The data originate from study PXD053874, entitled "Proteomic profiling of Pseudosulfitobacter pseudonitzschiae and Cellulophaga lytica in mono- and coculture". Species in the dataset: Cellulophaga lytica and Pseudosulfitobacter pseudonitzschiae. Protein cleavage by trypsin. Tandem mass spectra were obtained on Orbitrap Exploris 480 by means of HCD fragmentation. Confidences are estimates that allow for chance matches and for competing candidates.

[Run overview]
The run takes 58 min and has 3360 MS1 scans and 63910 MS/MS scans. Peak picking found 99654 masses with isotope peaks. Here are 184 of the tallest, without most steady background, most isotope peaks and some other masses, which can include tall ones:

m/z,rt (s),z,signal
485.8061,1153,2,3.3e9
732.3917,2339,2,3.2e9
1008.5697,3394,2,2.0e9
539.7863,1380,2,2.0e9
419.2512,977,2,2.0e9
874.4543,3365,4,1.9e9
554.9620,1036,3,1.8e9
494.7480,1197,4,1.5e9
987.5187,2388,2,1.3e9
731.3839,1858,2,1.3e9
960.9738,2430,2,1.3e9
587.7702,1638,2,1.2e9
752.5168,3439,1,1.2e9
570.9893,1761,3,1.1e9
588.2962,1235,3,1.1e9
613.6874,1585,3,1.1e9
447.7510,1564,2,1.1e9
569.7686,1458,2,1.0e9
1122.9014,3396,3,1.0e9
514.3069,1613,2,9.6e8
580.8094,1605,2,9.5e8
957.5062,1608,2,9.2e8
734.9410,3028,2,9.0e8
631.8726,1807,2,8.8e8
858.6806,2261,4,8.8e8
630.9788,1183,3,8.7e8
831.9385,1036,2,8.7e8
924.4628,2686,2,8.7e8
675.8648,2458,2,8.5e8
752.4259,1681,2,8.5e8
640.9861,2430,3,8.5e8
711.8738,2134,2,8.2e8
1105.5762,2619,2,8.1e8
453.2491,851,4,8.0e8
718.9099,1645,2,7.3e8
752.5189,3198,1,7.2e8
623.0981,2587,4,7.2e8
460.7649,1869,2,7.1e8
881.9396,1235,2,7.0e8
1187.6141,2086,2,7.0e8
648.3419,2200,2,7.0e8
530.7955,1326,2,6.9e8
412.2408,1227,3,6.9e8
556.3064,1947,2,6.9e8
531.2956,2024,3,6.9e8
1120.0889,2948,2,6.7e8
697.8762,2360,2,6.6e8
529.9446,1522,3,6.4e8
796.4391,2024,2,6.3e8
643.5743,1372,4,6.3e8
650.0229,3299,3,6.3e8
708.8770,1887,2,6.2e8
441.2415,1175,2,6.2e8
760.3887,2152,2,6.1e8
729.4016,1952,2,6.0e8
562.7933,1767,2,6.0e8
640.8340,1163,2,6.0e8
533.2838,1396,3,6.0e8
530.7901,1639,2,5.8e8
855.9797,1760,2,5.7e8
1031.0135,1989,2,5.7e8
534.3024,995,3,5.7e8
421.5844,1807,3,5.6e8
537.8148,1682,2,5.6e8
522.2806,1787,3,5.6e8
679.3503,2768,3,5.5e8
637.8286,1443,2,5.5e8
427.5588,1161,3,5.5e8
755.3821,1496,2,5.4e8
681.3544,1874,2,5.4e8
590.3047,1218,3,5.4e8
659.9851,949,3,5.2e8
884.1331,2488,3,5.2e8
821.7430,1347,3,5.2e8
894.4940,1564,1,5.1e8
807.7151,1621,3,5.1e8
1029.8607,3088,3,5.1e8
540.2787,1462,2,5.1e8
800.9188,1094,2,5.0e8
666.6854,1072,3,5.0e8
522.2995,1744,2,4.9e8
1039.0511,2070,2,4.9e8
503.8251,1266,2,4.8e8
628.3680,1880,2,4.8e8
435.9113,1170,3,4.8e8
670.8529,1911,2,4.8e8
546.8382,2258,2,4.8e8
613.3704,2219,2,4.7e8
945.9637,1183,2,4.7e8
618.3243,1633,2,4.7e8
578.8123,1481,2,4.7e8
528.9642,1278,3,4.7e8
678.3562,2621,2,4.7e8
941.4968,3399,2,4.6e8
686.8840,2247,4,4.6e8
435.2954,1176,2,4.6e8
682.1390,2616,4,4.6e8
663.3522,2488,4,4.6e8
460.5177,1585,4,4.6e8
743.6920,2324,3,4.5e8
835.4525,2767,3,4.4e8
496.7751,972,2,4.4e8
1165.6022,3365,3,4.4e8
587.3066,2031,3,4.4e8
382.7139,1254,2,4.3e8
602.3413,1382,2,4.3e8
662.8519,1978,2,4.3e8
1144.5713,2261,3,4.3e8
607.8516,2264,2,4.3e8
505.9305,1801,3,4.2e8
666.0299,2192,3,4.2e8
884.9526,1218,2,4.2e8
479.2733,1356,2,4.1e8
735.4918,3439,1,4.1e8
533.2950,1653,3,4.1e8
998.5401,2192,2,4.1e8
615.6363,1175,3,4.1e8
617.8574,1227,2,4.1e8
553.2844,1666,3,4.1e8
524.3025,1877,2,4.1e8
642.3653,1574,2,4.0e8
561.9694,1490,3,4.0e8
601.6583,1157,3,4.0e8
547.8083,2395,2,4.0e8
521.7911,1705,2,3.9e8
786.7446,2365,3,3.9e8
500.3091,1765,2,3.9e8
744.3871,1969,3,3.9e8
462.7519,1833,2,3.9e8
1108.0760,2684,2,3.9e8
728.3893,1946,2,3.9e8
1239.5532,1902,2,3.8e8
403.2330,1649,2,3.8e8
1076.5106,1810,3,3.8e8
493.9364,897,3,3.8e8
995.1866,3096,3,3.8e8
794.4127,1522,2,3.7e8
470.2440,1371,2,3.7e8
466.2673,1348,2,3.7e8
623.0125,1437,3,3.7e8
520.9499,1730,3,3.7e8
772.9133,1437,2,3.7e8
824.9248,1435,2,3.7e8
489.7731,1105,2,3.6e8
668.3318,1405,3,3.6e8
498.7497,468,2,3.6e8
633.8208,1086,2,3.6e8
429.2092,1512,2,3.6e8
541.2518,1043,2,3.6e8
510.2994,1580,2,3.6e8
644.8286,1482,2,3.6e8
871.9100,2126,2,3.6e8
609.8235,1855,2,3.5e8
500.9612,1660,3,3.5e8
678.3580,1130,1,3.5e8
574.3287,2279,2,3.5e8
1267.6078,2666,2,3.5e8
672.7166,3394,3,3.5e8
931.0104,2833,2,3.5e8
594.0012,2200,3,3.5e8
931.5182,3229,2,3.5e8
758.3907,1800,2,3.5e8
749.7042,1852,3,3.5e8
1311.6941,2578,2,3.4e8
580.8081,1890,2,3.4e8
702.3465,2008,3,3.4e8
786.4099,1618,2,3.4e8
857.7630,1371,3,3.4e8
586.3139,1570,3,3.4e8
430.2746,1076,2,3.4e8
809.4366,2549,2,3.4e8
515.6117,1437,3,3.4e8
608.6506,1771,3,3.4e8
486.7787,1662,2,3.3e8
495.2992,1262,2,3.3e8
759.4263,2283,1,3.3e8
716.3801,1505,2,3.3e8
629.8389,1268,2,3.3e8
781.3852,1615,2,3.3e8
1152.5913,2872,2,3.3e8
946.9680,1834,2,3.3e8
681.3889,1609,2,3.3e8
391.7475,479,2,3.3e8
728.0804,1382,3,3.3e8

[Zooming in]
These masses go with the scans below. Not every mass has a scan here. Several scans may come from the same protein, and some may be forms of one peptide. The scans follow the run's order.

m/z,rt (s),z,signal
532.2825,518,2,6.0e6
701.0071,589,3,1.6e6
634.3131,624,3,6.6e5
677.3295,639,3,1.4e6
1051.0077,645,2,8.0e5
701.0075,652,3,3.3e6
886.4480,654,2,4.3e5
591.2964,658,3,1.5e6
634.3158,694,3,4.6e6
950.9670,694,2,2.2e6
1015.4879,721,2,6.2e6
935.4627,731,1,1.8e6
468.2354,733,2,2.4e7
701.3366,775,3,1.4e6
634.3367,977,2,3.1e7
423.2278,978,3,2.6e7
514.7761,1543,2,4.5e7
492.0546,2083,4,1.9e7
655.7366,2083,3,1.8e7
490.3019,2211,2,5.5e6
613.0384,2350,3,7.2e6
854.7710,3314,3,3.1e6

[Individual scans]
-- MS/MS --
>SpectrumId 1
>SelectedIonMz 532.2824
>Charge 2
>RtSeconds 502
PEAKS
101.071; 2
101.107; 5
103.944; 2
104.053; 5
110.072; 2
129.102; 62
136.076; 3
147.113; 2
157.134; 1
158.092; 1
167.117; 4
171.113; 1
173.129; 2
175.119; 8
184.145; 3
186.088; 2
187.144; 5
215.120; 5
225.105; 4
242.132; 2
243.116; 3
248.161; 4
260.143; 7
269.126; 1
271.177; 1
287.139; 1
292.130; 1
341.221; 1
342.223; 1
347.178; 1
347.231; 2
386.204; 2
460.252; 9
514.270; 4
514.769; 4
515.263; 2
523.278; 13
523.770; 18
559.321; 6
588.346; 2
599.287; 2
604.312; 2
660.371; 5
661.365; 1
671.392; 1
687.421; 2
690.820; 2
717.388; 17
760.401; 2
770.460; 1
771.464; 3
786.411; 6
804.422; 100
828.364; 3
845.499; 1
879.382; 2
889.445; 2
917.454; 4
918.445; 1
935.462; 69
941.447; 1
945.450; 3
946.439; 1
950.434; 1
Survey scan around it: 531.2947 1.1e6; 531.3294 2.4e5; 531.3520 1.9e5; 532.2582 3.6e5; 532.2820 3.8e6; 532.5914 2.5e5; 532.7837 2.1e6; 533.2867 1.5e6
Assignments:
175.119	y1 +R
460.252	y4 +GVE
559.321	y5 +V
660.371	y6 +T
717.388	y7 +G
804.422	y8 +S
935.462	y9 +M
260.143	b2 +KM
347.178	b3 +S
604.312	b6 +GTV
760.401	b8 +GV
889.445	b9 +E
158.092	y1-NH3
287.139	y2-NH3
386.204	y3-NH3
786.411	y8-H2O
917.454	y9-H2O
918.445	y9-NH3
242.132	b2-H2O
243.116	b2-NH3
101.107	a1
523.278	p-H2O^2+
523.770	p-NH3^2+
104.053	Imm-M
First choice: KMSGTVGVER
P(correct): 99%
Not ruled out: none found
Protein: Large ribosomal subunit protein bL19 (rplS, F0RFA7)

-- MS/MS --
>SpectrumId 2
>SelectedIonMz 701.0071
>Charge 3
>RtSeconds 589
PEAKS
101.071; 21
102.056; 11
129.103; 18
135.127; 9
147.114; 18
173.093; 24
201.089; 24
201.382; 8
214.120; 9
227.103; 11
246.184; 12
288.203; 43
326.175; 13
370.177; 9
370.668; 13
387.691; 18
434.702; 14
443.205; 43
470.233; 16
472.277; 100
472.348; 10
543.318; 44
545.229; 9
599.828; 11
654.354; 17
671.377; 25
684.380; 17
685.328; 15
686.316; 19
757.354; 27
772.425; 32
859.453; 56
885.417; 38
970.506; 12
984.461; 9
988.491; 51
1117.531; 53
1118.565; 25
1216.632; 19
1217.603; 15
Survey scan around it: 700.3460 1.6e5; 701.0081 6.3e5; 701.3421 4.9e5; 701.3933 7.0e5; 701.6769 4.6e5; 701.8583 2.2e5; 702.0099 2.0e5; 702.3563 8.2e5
Assignments:
147.114	y1 +K
246.184	y2 +V
472.277	y4 +PE
543.318	y5 +A
671.377	y6 +Q
772.425	y7 +T
859.453	y8 +S
988.491	y9 +E
1117.531	y10 +E
1216.632	y11 +V
201.089	b2 +AE
686.316	b6
757.354	b7 +A
885.417	b8 +Q
443.205	b8^2+
984.461	b9 +V
129.103	y1-H2O
654.354	y6-NH3
970.506	y9-H2O
370.177	b7-H2O^2+
370.668	b7-NH3^2+
434.702	b8-NH3^2+
173.093	a2
227.103	int. PE
326.175	int. PEV
101.071	Imm-Q
102.056	Imm-E
First choice: AEEKNNAQVEESTQAPEVK
P(correct): 99%
Not ruled out: none found
Protein: Small ribosomal subunit protein bS1 (Celly_0178, F0RGI8)

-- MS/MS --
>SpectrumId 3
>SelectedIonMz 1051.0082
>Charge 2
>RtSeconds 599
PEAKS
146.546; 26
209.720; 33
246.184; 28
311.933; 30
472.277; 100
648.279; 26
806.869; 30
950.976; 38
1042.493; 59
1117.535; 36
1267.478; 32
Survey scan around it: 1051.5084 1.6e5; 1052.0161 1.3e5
Same neutral mass as scan 2, in a different charge state and at about the same time. Shared peaks include scan 2's y2, y4 and y10.
Assignments:
246.184	y2 +VK
472.277	y4 +PE
1117.535	y10
950.976	y17^2+
806.869	b15-NH3^2+
1042.493	p-NH3^2+
First choice: AEEKNNAQVEESTQAPEVK
P(correct): 60%
Not ruled out: none found
Protein: Small ribosomal subunit protein bS1 (Celly_0178, F0RGI8), if the peptide is right

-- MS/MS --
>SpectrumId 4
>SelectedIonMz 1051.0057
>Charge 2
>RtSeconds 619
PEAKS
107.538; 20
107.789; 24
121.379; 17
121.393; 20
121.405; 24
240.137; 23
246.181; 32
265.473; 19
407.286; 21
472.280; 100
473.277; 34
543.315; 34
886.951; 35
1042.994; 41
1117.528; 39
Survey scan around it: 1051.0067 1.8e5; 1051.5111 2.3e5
Same neutral mass as scan 2, at another charge. Recurring here: scan 2's y2, y4, y5 and y10.
Assignments:
246.181	y2 +VK
472.280	y4 +PE
543.315	y5 +A
1117.528	y10
First choice: AEEKNNAQVEESTQAPEVK
P(correct): 60%
Not ruled out: none found
Protein: Small ribosomal subunit protein bS1 (Celly_0178, F0RGI8), if the peptide is right

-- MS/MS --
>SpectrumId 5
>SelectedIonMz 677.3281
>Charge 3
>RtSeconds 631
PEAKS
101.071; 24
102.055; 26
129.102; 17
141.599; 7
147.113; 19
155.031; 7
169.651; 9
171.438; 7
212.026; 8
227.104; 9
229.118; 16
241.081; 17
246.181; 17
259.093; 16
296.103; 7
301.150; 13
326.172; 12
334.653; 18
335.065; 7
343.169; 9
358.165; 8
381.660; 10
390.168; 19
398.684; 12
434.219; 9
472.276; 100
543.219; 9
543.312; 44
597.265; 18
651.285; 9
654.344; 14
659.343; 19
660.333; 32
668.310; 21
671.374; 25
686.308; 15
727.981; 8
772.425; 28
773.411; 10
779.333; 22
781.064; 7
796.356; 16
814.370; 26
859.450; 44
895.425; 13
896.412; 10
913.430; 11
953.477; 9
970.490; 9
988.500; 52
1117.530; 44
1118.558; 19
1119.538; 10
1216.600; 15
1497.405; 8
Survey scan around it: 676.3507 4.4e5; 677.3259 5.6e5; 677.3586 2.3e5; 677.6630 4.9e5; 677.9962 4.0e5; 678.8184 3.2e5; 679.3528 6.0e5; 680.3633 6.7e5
Against scan 2, this peptide measures about 71.04 Da lighter. Recurring here: that scan's y2, y4, y5, y6, y7, y8, y9 and y10. Moved by the same mass: scan 2's b7 to 686.308 (b6 here), b8 to 814.370 (b7 here), b9 to 913.430 (b8 here).
Assignments:
147.113	y1 +K
246.181	y2 +V
472.276	y4 +PE
543.312	y5 +A
671.374	y6 +Q
772.425	y7 +T
859.450	y8 +S
988.500	y9 +E
1117.530	y10 +E
1216.600	y11 +V
259.093	b2 +EE
686.308	b6
814.370	b7 +Q
913.430	b8 +V
129.102	y1-H2O
654.344	y6-NH3
970.490	y9-H2O
241.081	b2-H2O
597.265	b5-H2O
668.310	b6-H2O
334.653	b6-H2O^2+
796.356	b7-H2O
398.684	b7-H2O^2+
895.425	b8-H2O
896.412	b8-NH3
102.055	a1
227.104	int. PE
229.118	int. VE
301.150	int. TQA
326.172	int. PEV
101.071	Imm-Q
First choice: EEKNNAQVEESTQAPEVK
P(correct): 99%
Not ruled out: none found
Protein: Small ribosomal subunit protein bS1 (Celly_0178, F0RGI8)

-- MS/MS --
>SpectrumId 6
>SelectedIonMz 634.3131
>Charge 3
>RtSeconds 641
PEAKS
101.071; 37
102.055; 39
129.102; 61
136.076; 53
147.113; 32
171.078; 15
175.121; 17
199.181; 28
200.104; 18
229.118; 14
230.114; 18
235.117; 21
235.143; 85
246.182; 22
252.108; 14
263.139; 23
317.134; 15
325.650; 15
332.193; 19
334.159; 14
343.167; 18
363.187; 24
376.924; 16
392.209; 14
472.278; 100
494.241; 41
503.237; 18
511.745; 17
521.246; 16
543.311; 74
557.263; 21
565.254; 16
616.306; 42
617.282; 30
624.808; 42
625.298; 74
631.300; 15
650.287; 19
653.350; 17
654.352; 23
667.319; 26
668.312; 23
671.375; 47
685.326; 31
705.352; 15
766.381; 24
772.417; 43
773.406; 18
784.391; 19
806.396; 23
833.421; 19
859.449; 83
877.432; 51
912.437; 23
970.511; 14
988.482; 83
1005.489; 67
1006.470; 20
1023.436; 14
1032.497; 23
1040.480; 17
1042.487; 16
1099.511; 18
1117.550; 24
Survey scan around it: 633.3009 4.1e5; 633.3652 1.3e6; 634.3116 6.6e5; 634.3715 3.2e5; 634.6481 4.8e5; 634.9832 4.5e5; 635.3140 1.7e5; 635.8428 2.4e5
Relative to scan 5, this peptide measures about 129.05 Da lighter. The peaks in common include scan 5's y2, y4, y5, y6, y7, y8, y9 and y10. Moved by the same mass: that scan's b6 to 557.263 (b5 here), b7 to 685.326 (b6 here), b8 to 784.391 (b7 here).
Assignments:
147.113	y1 +K
246.182	y2 +V
472.278	y4 +PE
543.311	y5 +A
671.375	y6 +Q
772.417	y7 +T
859.449	y8 +S
988.482	y9 +E
1117.550	y10 +E
557.263	b5
685.326	b6 +Q
343.167	b6^2+
784.391	b7 +V
1042.487	b9 +EE
565.254	b10^2+ +S
129.102	y1-H2O
653.350	y6-H2O
654.352	y6-NH3
1099.511	y10-H2O
877.432	y16-H2O^2+
667.319	b6-H2O
668.312	b6-NH3
334.159	b6-H2O^2+
766.381	b7-H2O
102.055	a1
200.104	int. AQ
229.118	int. VE
230.114	int. TQ
101.071	Imm-Q
First choice: EKNNAQVEESTQAPEVK
P(correct): 99%
Not ruled out: none found
Protein: Small ribosomal subunit protein bS1 (Celly_0178, F0RGI8)

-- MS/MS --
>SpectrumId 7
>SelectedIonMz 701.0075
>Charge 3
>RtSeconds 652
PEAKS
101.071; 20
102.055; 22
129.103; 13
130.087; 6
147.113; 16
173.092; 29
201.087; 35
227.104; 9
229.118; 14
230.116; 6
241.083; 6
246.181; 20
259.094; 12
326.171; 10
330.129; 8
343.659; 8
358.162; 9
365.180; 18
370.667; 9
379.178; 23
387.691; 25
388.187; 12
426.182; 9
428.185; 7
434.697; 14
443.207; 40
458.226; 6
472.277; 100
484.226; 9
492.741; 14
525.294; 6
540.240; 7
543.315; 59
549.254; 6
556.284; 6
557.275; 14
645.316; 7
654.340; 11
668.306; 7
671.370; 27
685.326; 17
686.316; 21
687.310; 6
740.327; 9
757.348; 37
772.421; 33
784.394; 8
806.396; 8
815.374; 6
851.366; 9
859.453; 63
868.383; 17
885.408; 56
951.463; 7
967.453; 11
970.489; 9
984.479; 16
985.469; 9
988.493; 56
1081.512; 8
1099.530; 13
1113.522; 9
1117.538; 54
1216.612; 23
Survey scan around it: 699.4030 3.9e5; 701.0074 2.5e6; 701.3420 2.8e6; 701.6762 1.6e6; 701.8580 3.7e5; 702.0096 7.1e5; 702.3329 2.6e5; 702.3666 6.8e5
Same precursor as scan 2. Shared peaks include that scan's y4, y5, y6, y7, y8, y9, y10 and y11.
Assignments:
147.113	y1 +K
246.181	y2 +V
472.277	y4 +PE
543.315	y5 +A
671.370	y6 +Q
772.421	y7 +T
859.453	y8 +S
988.493	y9 +E
1117.538	y10 +E
1216.612	y11 +V
201.087	b2 +AE
330.129	b3 +E
458.226	b4 +K
686.316	b6 +NN
343.659	b6^2+
757.348	b7 +A
379.178	b7^2+
885.408	b8 +Q
443.207	b8^2+
984.479	b9 +V
492.741	b9^2+
1113.522	b10 +E
815.374	b15^2+
129.103	y1-H2O
130.087	y1-NH3
970.489	y9-H2O
1099.530	y10-H2O
668.306	b6-H2O
740.327	b7-NH3
370.667	b7-NH3^2+
868.383	b8-NH3
434.697	b8-NH3^2+
967.453	b9-NH3
484.226	b9-NH3^2+
173.092	a2
227.104	int. PE
229.118	int. VE
230.116	int. TQ
241.083	int. EE-H2O
259.094	int. EE
326.171	int. PEV
358.162	int. VEE
101.071	Imm-Q
102.055	Imm-E
First choice: AEEKNNAQVEESTQAPEVK
P(correct): 99%
Not ruled out: none found
Protein: Small ribosomal subunit protein bS1 (Celly_0178, F0RGI8)

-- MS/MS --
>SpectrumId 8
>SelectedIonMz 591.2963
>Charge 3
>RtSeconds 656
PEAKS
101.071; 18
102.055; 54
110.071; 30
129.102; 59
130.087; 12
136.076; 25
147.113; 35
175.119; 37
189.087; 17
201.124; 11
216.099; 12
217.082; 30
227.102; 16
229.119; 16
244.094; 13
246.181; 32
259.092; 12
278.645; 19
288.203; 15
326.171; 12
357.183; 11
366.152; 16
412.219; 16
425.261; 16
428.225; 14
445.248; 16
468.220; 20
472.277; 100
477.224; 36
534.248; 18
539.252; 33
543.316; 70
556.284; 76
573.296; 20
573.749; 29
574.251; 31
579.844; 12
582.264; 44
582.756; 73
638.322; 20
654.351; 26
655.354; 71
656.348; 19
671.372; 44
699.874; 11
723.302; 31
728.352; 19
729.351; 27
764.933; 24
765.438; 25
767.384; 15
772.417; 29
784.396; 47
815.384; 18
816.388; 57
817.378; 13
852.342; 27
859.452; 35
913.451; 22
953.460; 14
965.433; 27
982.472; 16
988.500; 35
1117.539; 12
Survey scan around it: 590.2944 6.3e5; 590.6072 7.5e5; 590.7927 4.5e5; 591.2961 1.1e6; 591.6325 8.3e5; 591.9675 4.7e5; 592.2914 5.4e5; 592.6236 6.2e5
Compared with scan 6, the neutral mass is about 129.05 Da lighter. Shared peaks include scan 6's y2, y4, y5, y6, y7, y8, y9 and y10. Shifted by that mass, divided by the ion's charge: scan 6's b6 to 556.284 (b5 here), b6^2+ to 278.645 (b5^2+ here), b7 to 655.354 (b6 here).
Assignments:
147.113	y1 +K
246.181	y2 +V
472.277	y4 +PE
543.316	y5 +A
671.372	y6 +Q
772.417	y7 +T
859.452	y8 +S
988.500	y9 +E
1117.539	y10 +E
428.225	b4
556.284	b5 +Q
278.645	b5^2+
655.354	b6 +V
784.396	b7 +E
129.102	y1-H2O
130.087	y1-NH3
654.351	y6-NH3
638.322	b6-NH3
189.087	int. ST
201.124	int. VE-CO
217.082	int. ES
227.102	int. PE
229.119	int. VE
259.092	int. EE
326.171	int. PEV
101.071	Imm-Q
102.055	Imm-E
First choice: KNNAQVEESTQAPEVK
P(correct): 90%
Not ruled out: none found
Protein: Small ribosomal subunit protein bS1 (Celly_0178, F0RGI8)

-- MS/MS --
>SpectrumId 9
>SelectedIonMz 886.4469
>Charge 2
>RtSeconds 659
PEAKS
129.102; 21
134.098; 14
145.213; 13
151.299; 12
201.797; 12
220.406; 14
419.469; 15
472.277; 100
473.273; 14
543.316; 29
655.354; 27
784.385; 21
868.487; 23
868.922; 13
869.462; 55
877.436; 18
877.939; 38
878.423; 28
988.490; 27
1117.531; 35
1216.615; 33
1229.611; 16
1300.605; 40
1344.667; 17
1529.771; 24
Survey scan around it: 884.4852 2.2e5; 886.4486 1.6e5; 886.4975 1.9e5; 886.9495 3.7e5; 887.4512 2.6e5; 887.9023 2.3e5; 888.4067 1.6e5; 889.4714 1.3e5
Same neutral mass as scan 8, in a different charge state and at about the same time. Recurring here: scan 8's b6, b7, y4, y5, y9 and y10.
Assignments:
472.277	y4
543.316	y5 +A
988.490	y9
1117.531	y10 +E
1216.615	y11 +V
1344.667	y12 +Q
1529.771	y14 +NA
655.354	b6
784.385	b7 +E
1300.605	b12
129.102	y1-H2O
877.436	p-H2O^2+
877.939	p-NH3^2+
First choice: KNNAQVEESTQAPEVK
P(correct): 90%
Not ruled out: none found
Protein: Small ribosomal subunit protein bS1 (Celly_0178, F0RGI8)

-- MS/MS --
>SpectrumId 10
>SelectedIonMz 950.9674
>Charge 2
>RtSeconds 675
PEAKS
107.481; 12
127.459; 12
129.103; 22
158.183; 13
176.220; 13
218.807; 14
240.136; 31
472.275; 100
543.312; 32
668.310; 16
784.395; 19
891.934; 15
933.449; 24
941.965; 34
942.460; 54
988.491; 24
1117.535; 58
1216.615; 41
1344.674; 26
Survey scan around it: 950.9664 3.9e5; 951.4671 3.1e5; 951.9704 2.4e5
The same neutral mass as scan 6, at another charge. The peaks in common include scan 6's b7, y4, y5, y9 and y10.
Assignments:
472.275	y4
543.312	y5 +A
988.491	y9
1117.535	y10 +E
1216.615	y11 +V
1344.674	y12 +Q
784.395	b7
129.103	y1-H2O
240.136	b2-H2O
941.965	p-H2O^2+
942.460	p-NH3^2+
First choice: EKNNAQVEESTQAPEVK
P(correct): 90%
Not ruled out: none found
Protein: Small ribosomal subunit protein bS1 (Celly_0178, F0RGI8)

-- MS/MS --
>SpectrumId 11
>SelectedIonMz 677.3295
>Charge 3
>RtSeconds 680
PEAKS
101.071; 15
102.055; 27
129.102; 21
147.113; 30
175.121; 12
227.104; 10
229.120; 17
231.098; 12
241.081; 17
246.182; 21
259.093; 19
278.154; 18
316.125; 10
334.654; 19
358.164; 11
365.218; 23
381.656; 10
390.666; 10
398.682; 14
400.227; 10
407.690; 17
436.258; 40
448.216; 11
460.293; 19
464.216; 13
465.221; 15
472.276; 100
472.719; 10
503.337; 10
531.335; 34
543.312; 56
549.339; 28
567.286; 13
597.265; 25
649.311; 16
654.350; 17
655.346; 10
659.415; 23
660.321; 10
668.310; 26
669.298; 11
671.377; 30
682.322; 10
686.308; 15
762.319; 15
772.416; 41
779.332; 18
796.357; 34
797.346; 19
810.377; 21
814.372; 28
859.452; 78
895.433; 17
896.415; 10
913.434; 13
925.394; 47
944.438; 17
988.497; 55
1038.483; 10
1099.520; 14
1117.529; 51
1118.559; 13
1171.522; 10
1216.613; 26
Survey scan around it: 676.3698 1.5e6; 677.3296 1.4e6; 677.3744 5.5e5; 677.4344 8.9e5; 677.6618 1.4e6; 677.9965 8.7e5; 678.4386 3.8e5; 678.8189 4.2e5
Same precursor as scan 5. Recurring here: that scan's y4, y5, y6, y7, y8, y9, y10 and y11.
Assignments:
147.113	y1 +K
246.182	y2 +V
472.276	y4 +PE
543.312	y5 +A
671.377	y6 +Q
772.416	y7 +T
859.452	y8 +S
988.497	y9 +E
1117.529	y10 +E
1216.613	y11 +V
259.093	b2 +EE
686.308	b6
814.372	b7 +Q
407.690	b7^2+
913.434	b8 +V
1171.522	b10 +EE
129.102	y1-H2O
654.350	y6-NH3
1099.520	y10-H2O
241.081	b2-H2O
597.265	b5-H2O
668.310	b6-H2O
334.654	b6-H2O^2+
796.357	b7-H2O
797.346	b7-NH3
398.682	b7-H2O^2+
895.433	b8-H2O
896.415	b8-NH3
448.216	b8-H2O^2+
102.055	a1
231.098	a2
227.104	int. PE
229.120	int. VE
358.164	int. VEE
101.071	Imm-Q
First choice: EEKNNAQVEESTQAPEVK
P(correct): 99%
Not ruled out: none found
Protein: Small ribosomal subunit protein bS1 (Celly_0178, F0RGI8)

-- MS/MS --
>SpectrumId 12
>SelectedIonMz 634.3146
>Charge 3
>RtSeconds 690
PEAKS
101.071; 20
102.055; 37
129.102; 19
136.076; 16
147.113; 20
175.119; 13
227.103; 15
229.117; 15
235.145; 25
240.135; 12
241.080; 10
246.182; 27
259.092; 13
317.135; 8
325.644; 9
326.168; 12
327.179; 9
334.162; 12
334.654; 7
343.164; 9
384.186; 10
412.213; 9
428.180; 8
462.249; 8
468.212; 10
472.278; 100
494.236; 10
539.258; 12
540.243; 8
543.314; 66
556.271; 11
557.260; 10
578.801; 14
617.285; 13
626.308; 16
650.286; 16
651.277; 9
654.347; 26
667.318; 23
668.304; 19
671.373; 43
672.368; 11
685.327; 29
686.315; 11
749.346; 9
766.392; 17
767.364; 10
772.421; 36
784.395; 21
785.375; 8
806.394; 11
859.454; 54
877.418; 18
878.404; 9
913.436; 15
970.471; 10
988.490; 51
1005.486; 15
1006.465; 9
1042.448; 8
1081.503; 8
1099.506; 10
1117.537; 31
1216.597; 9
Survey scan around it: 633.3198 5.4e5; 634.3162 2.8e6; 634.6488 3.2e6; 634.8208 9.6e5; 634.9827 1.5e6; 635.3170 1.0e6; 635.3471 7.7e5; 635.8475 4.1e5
Same neutral mass as scan 10, in a different charge state and at about the same time. The peaks in common include that scan's b7, y4, y5, y9, y10 and y11.
Assignments:
147.113	y1 +K
246.182	y2 +V
472.278	y4 +PE
543.314	y5 +A
671.373	y6 +Q
772.421	y7 +T
859.454	y8 +S
988.490	y9 +E
1117.537	y10 +E
1216.597	y11 +V
685.327	b6
343.164	b6^2+
784.395	b7 +V
913.436	b8 +E
129.102	y1-H2O
654.347	y6-NH3
240.135	b2-H2O
539.258	b5-H2O
540.243	b5-NH3
667.318	b6-H2O
668.304	b6-NH3
334.162	b6-H2O^2+
334.654	b6-NH3^2+
766.392	b7-H2O
767.364	b7-NH3
384.186	b7-NH3^2+
102.055	a1
227.103	int. PE
229.117	int. VE
241.080	int. EE-H2O
259.092	int. EE
101.071	Imm-Q
First choice: EKNNAQVEESTQAPEVK
P(correct): 99%
Not ruled out: none found
Protein: Small ribosomal subunit protein bS1 (Celly_0178, F0RGI8)

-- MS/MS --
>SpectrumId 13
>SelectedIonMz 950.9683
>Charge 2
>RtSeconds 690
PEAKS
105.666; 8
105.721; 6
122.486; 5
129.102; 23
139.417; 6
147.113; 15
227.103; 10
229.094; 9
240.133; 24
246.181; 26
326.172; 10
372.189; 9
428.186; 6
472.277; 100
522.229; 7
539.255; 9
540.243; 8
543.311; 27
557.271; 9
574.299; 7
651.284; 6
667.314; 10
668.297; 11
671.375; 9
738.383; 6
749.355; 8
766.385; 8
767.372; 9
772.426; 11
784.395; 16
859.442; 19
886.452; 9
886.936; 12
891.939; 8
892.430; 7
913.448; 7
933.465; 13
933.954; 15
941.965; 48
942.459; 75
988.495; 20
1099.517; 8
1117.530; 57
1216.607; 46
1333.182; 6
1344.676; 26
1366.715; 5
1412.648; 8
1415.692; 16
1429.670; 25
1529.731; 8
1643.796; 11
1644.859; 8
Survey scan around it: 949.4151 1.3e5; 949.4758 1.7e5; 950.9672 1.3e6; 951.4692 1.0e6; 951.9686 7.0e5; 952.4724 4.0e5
The same neutral mass as scan 12, at another charge and at about the same time. Recurring here: scan 12's y4, y5, y6, y7, y8, y9, y10 and y11.
Assignments:
147.113	y1 +K
246.181	y2 +V
472.277	y4 +PE
543.311	y5 +A
671.375	y6 +Q
772.426	y7 +T
859.442	y8 +S
988.495	y9 +E
1117.530	y10 +E
1216.607	y11 +V
1344.676	y12 +Q
1415.692	y13 +A
1529.731	y14 +N
1643.796	y15 +N
886.452	y16^2+ +K
372.189	b3 +EKN
557.271	b5 +NA
784.395	b7 +QV
913.448	b8 +E
1429.670	b13
129.102	y1-H2O
1099.517	y10-H2O
240.133	b2-H2O
539.255	b5-H2O
540.243	b5-NH3
667.314	b6-H2O
668.297	b6-NH3
766.385	b7-H2O
767.372	b7-NH3
1412.648	b13-NH3
941.965	p-H2O^2+
942.459	p-NH3^2+
227.103	int. PE
229.094	int. NN
326.172	int. PEV
First choice: EKNNAQVEESTQAPEVK
P(correct): 99%
Not ruled out: none found
Protein: Small ribosomal subunit protein bS1 (Celly_0178, F0RGI8)

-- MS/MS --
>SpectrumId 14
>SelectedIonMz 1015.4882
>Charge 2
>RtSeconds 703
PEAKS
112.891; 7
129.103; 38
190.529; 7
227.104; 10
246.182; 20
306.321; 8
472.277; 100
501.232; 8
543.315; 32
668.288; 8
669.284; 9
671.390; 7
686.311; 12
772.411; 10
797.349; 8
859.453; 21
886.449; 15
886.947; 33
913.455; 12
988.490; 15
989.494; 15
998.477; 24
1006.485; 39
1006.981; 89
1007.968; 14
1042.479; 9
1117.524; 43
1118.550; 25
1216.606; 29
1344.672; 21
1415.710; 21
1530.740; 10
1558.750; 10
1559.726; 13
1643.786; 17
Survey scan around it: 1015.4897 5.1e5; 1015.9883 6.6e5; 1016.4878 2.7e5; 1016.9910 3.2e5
Same neutral mass as scan 5, at another charge. The peaks in common include scan 5's y2, y4, y5, y7, y8, y9, y10 and y11.
Assignments:
246.182	y2 +VK
472.277	y4 +PE
543.315	y5 +A
772.411	y7 +TQ
859.453	y8 +S
988.490	y9 +E
1117.524	y10 +E
1216.606	y11 +V
1344.672	y12 +Q
1415.710	y13 +A
1643.786	y15 +NN
886.449	y16^2+ +K
501.232	b4
686.311	b6 +NA
913.455	b8 +QV
1042.479	b9 +E
129.103	y1-H2O
669.284	b6-NH3
797.349	b7-NH3
1006.485	p-H2O^2+
1006.981	p-NH3^2+
227.104	int. PE
989.494	y9 M+1
First choice: EEKNNAQVEESTQAPEVK
P(correct): 99%
Not ruled out: none found
Protein: Small ribosomal subunit protein bS1 (Celly_0178, F0RGI8)

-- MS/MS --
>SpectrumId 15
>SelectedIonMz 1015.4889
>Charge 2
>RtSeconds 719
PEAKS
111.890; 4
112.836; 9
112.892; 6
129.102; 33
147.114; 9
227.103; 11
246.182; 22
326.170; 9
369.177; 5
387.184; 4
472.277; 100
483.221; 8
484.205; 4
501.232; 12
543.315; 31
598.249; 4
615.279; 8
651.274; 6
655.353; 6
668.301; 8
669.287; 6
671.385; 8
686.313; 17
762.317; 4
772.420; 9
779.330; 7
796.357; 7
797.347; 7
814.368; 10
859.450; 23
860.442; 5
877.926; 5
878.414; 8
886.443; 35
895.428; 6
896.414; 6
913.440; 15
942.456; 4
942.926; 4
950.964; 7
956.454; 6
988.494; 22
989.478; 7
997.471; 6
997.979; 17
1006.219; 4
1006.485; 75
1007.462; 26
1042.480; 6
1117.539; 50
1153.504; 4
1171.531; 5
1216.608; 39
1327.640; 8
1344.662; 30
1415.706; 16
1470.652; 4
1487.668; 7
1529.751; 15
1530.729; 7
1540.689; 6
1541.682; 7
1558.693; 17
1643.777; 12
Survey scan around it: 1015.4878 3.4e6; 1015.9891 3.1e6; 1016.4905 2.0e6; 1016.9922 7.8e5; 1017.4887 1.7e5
Same neutral mass as scan 5, in a different charge state. Recurring here: scan 5's y4, y5, y6, y7, y8, y9, y10 and y11.
Assignments:
147.114	y1 +K
246.182	y2 +V
472.277	y4 +PE
543.315	y5 +A
671.385	y6 +Q
772.420	y7 +T
859.450	y8 +S
988.494	y9 +E
1117.539	y10 +E
1216.608	y11 +V
1344.662	y12 +Q
1415.706	y13 +A
1529.751	y14 +N
1643.777	y15 +N
886.443	y16^2+ +K
950.964	y17^2+ +E
387.184	b3 +EEK
501.232	b4 +N
615.279	b5 +N
686.313	b6 +A
814.368	b7 +Q
913.440	b8 +V
1042.480	b9 +E
1171.531	b10 +E
1487.668	b13 +STQ
1558.693	b14 +A
129.102	y1-H2O
1327.640	y12-NH3
877.926	y16-NH3^2+
942.456	y17-NH3^2+
369.177	b3-H2O
483.221	b4-H2O
484.205	b4-NH3
598.249	b5-NH3
668.301	b6-H2O
669.287	b6-NH3
796.357	b7-H2O
797.347	b7-NH3
895.428	b8-H2O
896.414	b8-NH3
1153.504	b10-H2O
1470.652	b13-NH3
1540.689	b14-H2O
1541.682	b14-NH3
1006.485	p-H2O^2+
227.103	int. PE
326.170	int. PEV
First choice: EEKNNAQVEESTQAPEVK
P(correct): 99%
Not ruled out: none found
Protein: Small ribosomal subunit protein bS1 (Celly_0178, F0RGI8)

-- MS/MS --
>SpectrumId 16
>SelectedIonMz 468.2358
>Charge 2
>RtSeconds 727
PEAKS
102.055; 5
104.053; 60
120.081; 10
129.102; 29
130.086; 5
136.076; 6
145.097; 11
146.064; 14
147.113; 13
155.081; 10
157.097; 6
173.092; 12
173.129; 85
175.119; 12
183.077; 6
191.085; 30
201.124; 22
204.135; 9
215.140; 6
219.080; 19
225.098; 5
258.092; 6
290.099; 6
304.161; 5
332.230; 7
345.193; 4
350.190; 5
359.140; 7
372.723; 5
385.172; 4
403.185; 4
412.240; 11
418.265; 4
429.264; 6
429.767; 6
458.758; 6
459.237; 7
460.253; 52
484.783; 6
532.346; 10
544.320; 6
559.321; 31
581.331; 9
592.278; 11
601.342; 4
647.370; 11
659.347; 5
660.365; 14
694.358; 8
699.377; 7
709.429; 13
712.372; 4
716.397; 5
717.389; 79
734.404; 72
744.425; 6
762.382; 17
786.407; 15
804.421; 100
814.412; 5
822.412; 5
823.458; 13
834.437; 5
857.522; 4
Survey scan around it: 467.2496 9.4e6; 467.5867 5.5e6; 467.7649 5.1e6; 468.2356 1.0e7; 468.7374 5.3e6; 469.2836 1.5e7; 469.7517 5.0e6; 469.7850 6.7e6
Compared with scan 1, this peptide measures about 128.09 Da lighter. Recurring here: scan 1's y1, y4, y5, y6, y7 and y8. Shifted by that mass: that scan's b3 to 219.080 (b2 here).
Assignments:
175.119	y1 +R
304.161	y2 +E
460.253	y4 +GV
559.321	y5 +V
660.365	y6 +T
717.389	y7 +G
804.421	y8 +S
219.080	b2 +MS
699.377	y7-H2O
350.190	y7-H2O^2+
786.407	y8-H2O
258.092	b3-H2O
359.140	b4-H2O
191.085	a2
129.102	int. VG-CO
157.097	int. VG
102.055	Imm-E
104.053	Imm-M
First choice: MSGTVGVER
P(correct): 99%
Not ruled out: none found
Protein: Large ribosomal subunit protein bL19 (rplS, F0RFA7)
Probably mixed in: SLSDSLKGK/2 at m/z 467.76, with y1 147.113, b2 201.124, y2 204.135, y3 332.230, b4 403.185, y5 532.346, y6 647.370, y7 734.404

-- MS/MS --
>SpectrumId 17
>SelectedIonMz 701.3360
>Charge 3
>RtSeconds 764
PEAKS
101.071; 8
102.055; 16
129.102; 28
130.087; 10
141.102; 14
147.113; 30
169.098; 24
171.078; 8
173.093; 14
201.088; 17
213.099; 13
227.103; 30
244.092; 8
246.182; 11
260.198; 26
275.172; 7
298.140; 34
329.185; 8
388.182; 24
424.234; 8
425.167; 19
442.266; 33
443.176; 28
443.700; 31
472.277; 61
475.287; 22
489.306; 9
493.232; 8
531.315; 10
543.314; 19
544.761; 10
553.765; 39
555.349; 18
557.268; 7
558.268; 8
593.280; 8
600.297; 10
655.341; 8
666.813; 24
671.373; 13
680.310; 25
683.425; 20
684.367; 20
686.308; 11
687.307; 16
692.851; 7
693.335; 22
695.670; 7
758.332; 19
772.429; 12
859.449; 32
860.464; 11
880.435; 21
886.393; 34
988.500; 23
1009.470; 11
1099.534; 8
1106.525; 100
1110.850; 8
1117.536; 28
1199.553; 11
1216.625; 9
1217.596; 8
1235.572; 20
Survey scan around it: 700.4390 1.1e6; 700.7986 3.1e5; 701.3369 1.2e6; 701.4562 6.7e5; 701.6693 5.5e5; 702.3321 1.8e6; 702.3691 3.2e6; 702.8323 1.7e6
Relative to scan 7, this peptide measures about 0.99 Da heavier. Shared peaks include that scan's y2, y4, y5, y6, y7, y8, y9 and y10. Moved by the same mass, divided by the ion's charge: that scan's b7 to 758.332, b8 to 886.393, b8^2+ to 443.700, b9^2+ to 493.232.
Assignments:
147.113	y1 +K
246.182	y2 +V
472.277	y4 +PE
543.314	y5 +A
671.373	y6 +Q
772.429	y7 +T
859.449	y8 +S
988.500	y9 +E
1117.536	y10 +E
201.088	b2 +AE
758.332	b7
886.393	b8 +Q
443.700	b8^2+
493.232	b9^2+ +V
129.102	y1-H2O
130.087	y1-NH3
1099.534	y10-H2O
600.297	y11-NH3^2+
173.093	a2
695.670	p-NH3^3+
298.140	int. APE
388.182	int. STQA
101.071	Imm-Q
102.055	Imm-E
First choice: AEEKNN[Deamidated]AQVEESTQAPEVK
P(correct): 55%
Not ruled out: AEEKN[Deamidated]NAQVEESTQAPEVK (prob. 40%)
Positional isomers that this scan does not fully resolve.
Protein: Small ribosomal subunit protein bS1 (Celly_0178, F0RGI8)

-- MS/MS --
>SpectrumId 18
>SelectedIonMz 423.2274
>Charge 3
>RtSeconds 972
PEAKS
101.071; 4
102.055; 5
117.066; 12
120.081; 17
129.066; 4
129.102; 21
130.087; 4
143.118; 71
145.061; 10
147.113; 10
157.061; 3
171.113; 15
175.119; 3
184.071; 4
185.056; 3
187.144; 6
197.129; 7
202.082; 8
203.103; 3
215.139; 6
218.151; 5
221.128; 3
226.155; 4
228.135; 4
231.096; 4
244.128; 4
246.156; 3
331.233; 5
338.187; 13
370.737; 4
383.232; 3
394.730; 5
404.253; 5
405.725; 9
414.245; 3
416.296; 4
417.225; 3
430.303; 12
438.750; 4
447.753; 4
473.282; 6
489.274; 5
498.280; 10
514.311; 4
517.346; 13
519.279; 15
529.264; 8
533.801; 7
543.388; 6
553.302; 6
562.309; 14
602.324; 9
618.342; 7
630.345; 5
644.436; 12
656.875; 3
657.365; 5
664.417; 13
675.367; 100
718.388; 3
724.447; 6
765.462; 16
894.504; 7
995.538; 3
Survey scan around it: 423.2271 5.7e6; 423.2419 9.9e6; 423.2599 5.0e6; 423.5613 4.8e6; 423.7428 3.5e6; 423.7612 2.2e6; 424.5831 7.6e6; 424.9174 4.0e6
Assignments:
147.113	y1 +K
416.296	y3 +IR
517.346	y4 +T
664.417	y5 +F
765.462	y6 +T
383.232	y6^2+
894.504	y7 +E
447.753	y7^2+
498.280	y8^2+ +T
533.801	y9^2+ +A
562.309	y10^2+ +G
145.061	b2 +GS
202.082	b3 +G
129.102	y1-H2O
130.087	y1-NH3
438.750	y7-H2O^2+
489.274	y8-H2O^2+
553.302	y10-H2O^2+
184.071	b3-H2O
117.066	a2
417.225	p-H2O^3+
102.055	Imm-E
120.081	Imm-F
First choice: GSGATETFTIRK
P(correct): 99%
Not ruled out: none found
Protein: Large ribosomal subunit protein bL19 (rplS, F0RFA7)
Probably mixed in: SNTIVLAK/2 at m/z 423.26, with y2 218.151, y3 331.233, y4 430.303, y5 543.388, y6 644.436

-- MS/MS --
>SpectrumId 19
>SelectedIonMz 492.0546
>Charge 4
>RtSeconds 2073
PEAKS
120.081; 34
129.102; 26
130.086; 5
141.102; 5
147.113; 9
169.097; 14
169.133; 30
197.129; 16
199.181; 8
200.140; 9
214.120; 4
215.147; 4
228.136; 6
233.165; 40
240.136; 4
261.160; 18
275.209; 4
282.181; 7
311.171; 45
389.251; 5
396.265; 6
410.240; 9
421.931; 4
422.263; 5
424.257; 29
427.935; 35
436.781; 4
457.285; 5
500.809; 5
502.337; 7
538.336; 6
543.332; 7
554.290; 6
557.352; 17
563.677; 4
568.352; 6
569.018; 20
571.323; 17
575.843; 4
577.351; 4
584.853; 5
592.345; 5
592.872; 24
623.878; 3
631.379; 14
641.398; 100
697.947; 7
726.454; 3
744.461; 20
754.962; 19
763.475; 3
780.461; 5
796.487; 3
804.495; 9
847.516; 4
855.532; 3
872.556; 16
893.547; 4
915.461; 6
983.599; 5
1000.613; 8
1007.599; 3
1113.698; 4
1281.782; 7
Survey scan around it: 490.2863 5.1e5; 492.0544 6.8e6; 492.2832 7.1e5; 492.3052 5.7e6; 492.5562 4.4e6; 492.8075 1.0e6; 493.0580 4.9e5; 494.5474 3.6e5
Assignments:
147.113	y1 +K
275.209	y2 +K
389.251	y3 +N
502.337	y4 +I
631.379	y5 +E
744.461	y6 +I
872.556	y7 +K
436.781	y7^2+
1000.613	y8 +Q
500.809	y8^2+
1113.698	y9 +L
557.352	y9^2+
592.872	y10^2+ +A
1281.782	y11 +P
641.398	y11^2+
427.935	y11^3+
697.947	y12^2+ +L
754.962	y13^2+ +N
804.495	y14^2+ +V
569.018	y15^3+ +P
261.160	b2 +IF
457.285	b4 +PV
571.323	b5 +N
129.102	y1-H2O
130.086	y1-NH3
726.454	y6-H2O
855.532	y7-NH3
983.599	y8-NH3
780.461	b14-NH3^2+
233.165	a2
543.332	a5
141.102	int. PA-CO
169.097	int. PA
169.133	int. PV-CO
197.129	int. PV
200.140	int. NL-CO
214.120	int. VN
228.136	int. NL
282.181	int. LPA
311.171	int. PVN
410.240	int. PALQ
424.257	int. PVNL
538.336	int. PALQK
592.345	int. PVNLPA
120.081	Imm-F
First choice: IFPVNLPALQKIEINKK
P(correct): 99%
Not ruled out: none found
Protein: Large ribosomal subunit protein bL19 (rplS, F0RFA7)

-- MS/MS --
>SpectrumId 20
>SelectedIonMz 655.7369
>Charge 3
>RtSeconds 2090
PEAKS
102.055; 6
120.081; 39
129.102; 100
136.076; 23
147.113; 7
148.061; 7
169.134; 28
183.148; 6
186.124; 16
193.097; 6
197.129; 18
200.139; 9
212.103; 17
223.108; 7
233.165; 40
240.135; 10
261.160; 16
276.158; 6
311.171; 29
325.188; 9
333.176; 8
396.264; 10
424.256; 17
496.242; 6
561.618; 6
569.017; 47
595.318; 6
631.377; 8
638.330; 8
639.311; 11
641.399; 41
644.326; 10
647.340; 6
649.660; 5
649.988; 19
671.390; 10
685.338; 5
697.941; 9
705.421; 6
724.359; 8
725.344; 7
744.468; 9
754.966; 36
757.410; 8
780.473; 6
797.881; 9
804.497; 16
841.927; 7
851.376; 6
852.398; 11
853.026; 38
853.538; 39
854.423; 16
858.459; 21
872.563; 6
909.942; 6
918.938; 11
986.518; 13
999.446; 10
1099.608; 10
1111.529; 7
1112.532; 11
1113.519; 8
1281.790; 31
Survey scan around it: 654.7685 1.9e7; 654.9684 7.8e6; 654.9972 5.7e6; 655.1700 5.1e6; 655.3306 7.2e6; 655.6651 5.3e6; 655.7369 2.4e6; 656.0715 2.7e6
The same neutral mass as scan 19, in a different charge state and at about the same time. Recurring here: that scan's y6, y7, y11, y11^2+, y12^2+, y13^2+, y14^2+ and y15^3+.
Assignments:
147.113	y1 +K
631.377	y5
744.468	y6 +I
872.563	y7 +K
1281.790	y11
641.399	y11^2+
697.941	y12^2+ +L
754.966	y13^2+ +N
804.497	y14^2+ +V
853.026	y15^2+ +P
569.017	y15^3+
261.160	b2 +IF
129.102	y1-H2O
780.473	b14-NH3^2+
233.165	a2
311.171	int. PVN
325.188	int. NLP
424.256	int. PVNL
102.055	Imm-E
120.081	Imm-F
First choice: IFPVNLPALQKIEINKK
P(correct): 99%
Not ruled out: none found
Protein: Large ribosomal subunit protein bL19 (rplS, F0RFA7)

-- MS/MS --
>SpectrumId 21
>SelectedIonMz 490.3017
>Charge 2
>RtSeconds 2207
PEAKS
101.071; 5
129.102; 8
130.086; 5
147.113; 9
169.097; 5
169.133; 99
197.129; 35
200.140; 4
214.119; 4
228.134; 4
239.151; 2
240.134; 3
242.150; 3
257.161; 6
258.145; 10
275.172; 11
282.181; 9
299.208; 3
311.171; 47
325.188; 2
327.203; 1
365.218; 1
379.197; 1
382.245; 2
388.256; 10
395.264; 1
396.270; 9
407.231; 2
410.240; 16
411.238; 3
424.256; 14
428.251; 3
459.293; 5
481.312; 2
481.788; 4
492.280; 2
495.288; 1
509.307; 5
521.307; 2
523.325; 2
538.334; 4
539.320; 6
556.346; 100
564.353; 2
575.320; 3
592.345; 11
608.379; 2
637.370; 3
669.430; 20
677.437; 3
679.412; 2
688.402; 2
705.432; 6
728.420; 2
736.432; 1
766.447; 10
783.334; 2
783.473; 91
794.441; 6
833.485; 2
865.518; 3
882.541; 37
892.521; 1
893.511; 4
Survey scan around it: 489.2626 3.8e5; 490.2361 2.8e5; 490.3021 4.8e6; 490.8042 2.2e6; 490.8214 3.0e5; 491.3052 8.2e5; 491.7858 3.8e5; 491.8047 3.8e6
Assignments:
147.113	y1 +K
275.172	y2 +Q
388.256	y3 +L
459.293	y4 +A
556.346	y5 +P
669.430	y6 +L
783.473	y7 +N
882.541	y8 +V
197.129	b2 +PV
311.171	b3 +N
424.256	b4 +L
521.307	b5 +P
592.345	b6 +A
705.432	b7 +L
833.485	b8 +Q
129.102	y1-H2O
130.086	y1-NH3
257.161	y2-H2O
258.145	y2-NH3
539.320	y5-NH3
766.447	y7-NH3
865.518	y8-NH3
407.231	b4-NH3
575.320	b6-NH3
688.402	b7-NH3
169.133	a2
564.353	a6
677.437	a7
481.788	p-NH3^2+
169.097	int. PA
200.140	int. NL-CO
214.119	int. VN
228.134	int. NL
242.150	int. LQ
282.181	int. LPA
325.188	int. NLP
327.203	int. VNL
395.264	int. LPAL
410.240	int. PALQ
101.071	Imm-Q
First choice: PVNLPALQK
P(correct): 99%
Not ruled out: none found
Protein: Large ribosomal subunit protein bL19 (rplS, F0RFA7)

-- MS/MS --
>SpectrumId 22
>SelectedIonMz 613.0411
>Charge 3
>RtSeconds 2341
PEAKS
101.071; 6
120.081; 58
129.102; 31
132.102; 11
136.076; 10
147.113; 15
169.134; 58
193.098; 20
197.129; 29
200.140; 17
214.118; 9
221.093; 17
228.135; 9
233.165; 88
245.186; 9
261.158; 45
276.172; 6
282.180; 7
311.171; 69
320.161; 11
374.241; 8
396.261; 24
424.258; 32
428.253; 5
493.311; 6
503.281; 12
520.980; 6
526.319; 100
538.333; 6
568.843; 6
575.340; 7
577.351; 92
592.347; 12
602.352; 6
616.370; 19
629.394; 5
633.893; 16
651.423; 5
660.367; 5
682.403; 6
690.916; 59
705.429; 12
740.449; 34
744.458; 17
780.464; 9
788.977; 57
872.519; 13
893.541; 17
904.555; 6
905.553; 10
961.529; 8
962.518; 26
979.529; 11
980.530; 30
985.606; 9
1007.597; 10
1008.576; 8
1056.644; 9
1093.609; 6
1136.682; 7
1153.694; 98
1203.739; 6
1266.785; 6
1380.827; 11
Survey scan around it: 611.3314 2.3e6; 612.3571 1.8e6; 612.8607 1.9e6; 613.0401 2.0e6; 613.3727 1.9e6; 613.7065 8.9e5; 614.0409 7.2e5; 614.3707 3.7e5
Relative to scan 20, the neutral mass is about 128.09 Da lighter. The peaks in common include that scan's b2 and y1. Shifted by that mass, divided by the ion's charge: that scan's y5 to 503.281 (y4 here), y6 to 616.370 (y5 here), y7 to 744.458 (y6 here), y11 to 1153.694 (y10 here), y11^2+ to 577.351 (y10^2+ here).
Assignments:
147.113	y1 +K
374.241	y3 +IN
503.281	y4 +E
616.370	y5 +I
744.458	y6 +K
872.519	y7 +Q
985.606	y8 +L
493.311	y8^2+
1056.644	y9 +A
1153.694	y10 +P
577.351	y10^2+
1266.785	y11 +L
633.893	y11^2+
1380.827	y12 +N
690.916	y12^2+
740.449	y13^2+ +V
526.319	y14^3+ +P
575.340	y15^3+ +F
261.158	b2 +IF
788.977	b14^2+
129.102	y1-H2O
428.253	y7-NH3^2+
568.843	y10-NH3^2+
682.403	y12-NH3^2+
780.464	b14-NH3^2+
233.165	a2
169.134	int. PV-CO
197.129	int. PV
200.140	int. NL-CO
214.118	int. VN
228.135	int. NL
282.180	int. LPA
311.171	int. PVN
424.258	int. PVNL
538.333	int. PALQK
592.347	int. PVNLPA
651.423	int. PALQKI
101.071	Imm-Q
120.081	Imm-F
First choice: IFPVNLPALQKIEINK
P(correct): 99%
Not ruled out: none found
Protein: Large ribosomal subunit protein bL19 (rplS, F0RFA7)

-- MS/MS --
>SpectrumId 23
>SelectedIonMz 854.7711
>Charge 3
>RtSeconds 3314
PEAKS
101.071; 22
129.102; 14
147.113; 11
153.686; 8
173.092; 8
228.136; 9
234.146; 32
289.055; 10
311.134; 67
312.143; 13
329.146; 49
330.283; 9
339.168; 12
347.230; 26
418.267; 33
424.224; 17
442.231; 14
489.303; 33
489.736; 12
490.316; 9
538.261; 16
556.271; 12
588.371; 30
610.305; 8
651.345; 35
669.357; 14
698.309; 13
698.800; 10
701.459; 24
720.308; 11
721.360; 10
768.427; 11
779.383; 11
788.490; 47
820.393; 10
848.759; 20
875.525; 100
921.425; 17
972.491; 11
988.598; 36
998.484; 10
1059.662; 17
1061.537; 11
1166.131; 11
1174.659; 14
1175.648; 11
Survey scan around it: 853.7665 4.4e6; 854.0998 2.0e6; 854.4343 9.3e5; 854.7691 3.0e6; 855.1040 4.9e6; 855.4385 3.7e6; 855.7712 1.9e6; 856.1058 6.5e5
Assignments: none made
First choice: unidentified

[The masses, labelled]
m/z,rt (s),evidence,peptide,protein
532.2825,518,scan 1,KMSGTVGVER,rplS
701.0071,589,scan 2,AEEKNNAQVEESTQAPEVK,Small ribosomal subunit protein bS1 (F0RGI8)
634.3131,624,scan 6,EKNNAQVEESTQAPEVK,Small ribosomal subunit protein bS1 (F0RGI8)
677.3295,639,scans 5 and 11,EEKNNAQVEESTQAPEVK,Small ribosomal subunit protein bS1 (F0RGI8)
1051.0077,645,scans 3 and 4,AEEKNNAQVEESTQAPEVK (uncertain),"Small ribosomal subunit protein bS1 (F0RGI8), if the peptide is right"
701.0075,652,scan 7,AEEKNNAQVEESTQAPEVK,Small ribosomal subunit protein bS1 (F0RGI8)
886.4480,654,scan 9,KNNAQVEESTQAPEVK,Small ribosomal subunit protein bS1 (F0RGI8)
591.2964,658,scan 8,KNNAQVEESTQAPEVK,Small ribosomal subunit protein bS1 (F0RGI8)
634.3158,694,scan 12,EKNNAQVEESTQAPEVK,Small ribosomal subunit protein bS1 (F0RGI8)
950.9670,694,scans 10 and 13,EKNNAQVEESTQAPEVK,Small ribosomal subunit protein bS1 (F0RGI8)
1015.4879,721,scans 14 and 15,EEKNNAQVEESTQAPEVK,Small ribosomal subunit protein bS1 (F0RGI8)
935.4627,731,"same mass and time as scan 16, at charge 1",MSGTVGVER,rplS
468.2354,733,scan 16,MSGTVGVER,rplS
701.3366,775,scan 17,AEEKNN[Deamidated]AQVEESTQAPEVK (site uncertain),Small ribosomal subunit protein bS1 (F0RGI8)
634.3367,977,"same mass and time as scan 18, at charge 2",GSGATETFTIRK,rplS
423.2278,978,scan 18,GSGATETFTIRK,rplS
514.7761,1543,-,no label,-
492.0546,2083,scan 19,IFPVNLPALQKIEINKK,rplS
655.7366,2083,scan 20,IFPVNLPALQKIEINKK,rplS
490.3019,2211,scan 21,PVNLPALQK,rplS
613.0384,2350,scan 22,IFPVNLPALQKIEINK,rplS
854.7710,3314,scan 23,no label,-

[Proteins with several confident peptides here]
- Scans 1, 16, 18, 19, 20, 21 and 22: 6 peptides of Large ribosomal subunit protein bL19 (rplS, F0RFA7). These scans cover residues 53-90 of its 116 residues.
- Scans 2, 5, 6, 7, 8, 9, 10, 11, 12, 13, 14, 15 and 17: 4 peptides of Small ribosomal subunit protein bS1 (Celly_0178, F0RGI8). These scans cover residues 2-20 of its 610 residues. Scans 3 and 4 may belong here too.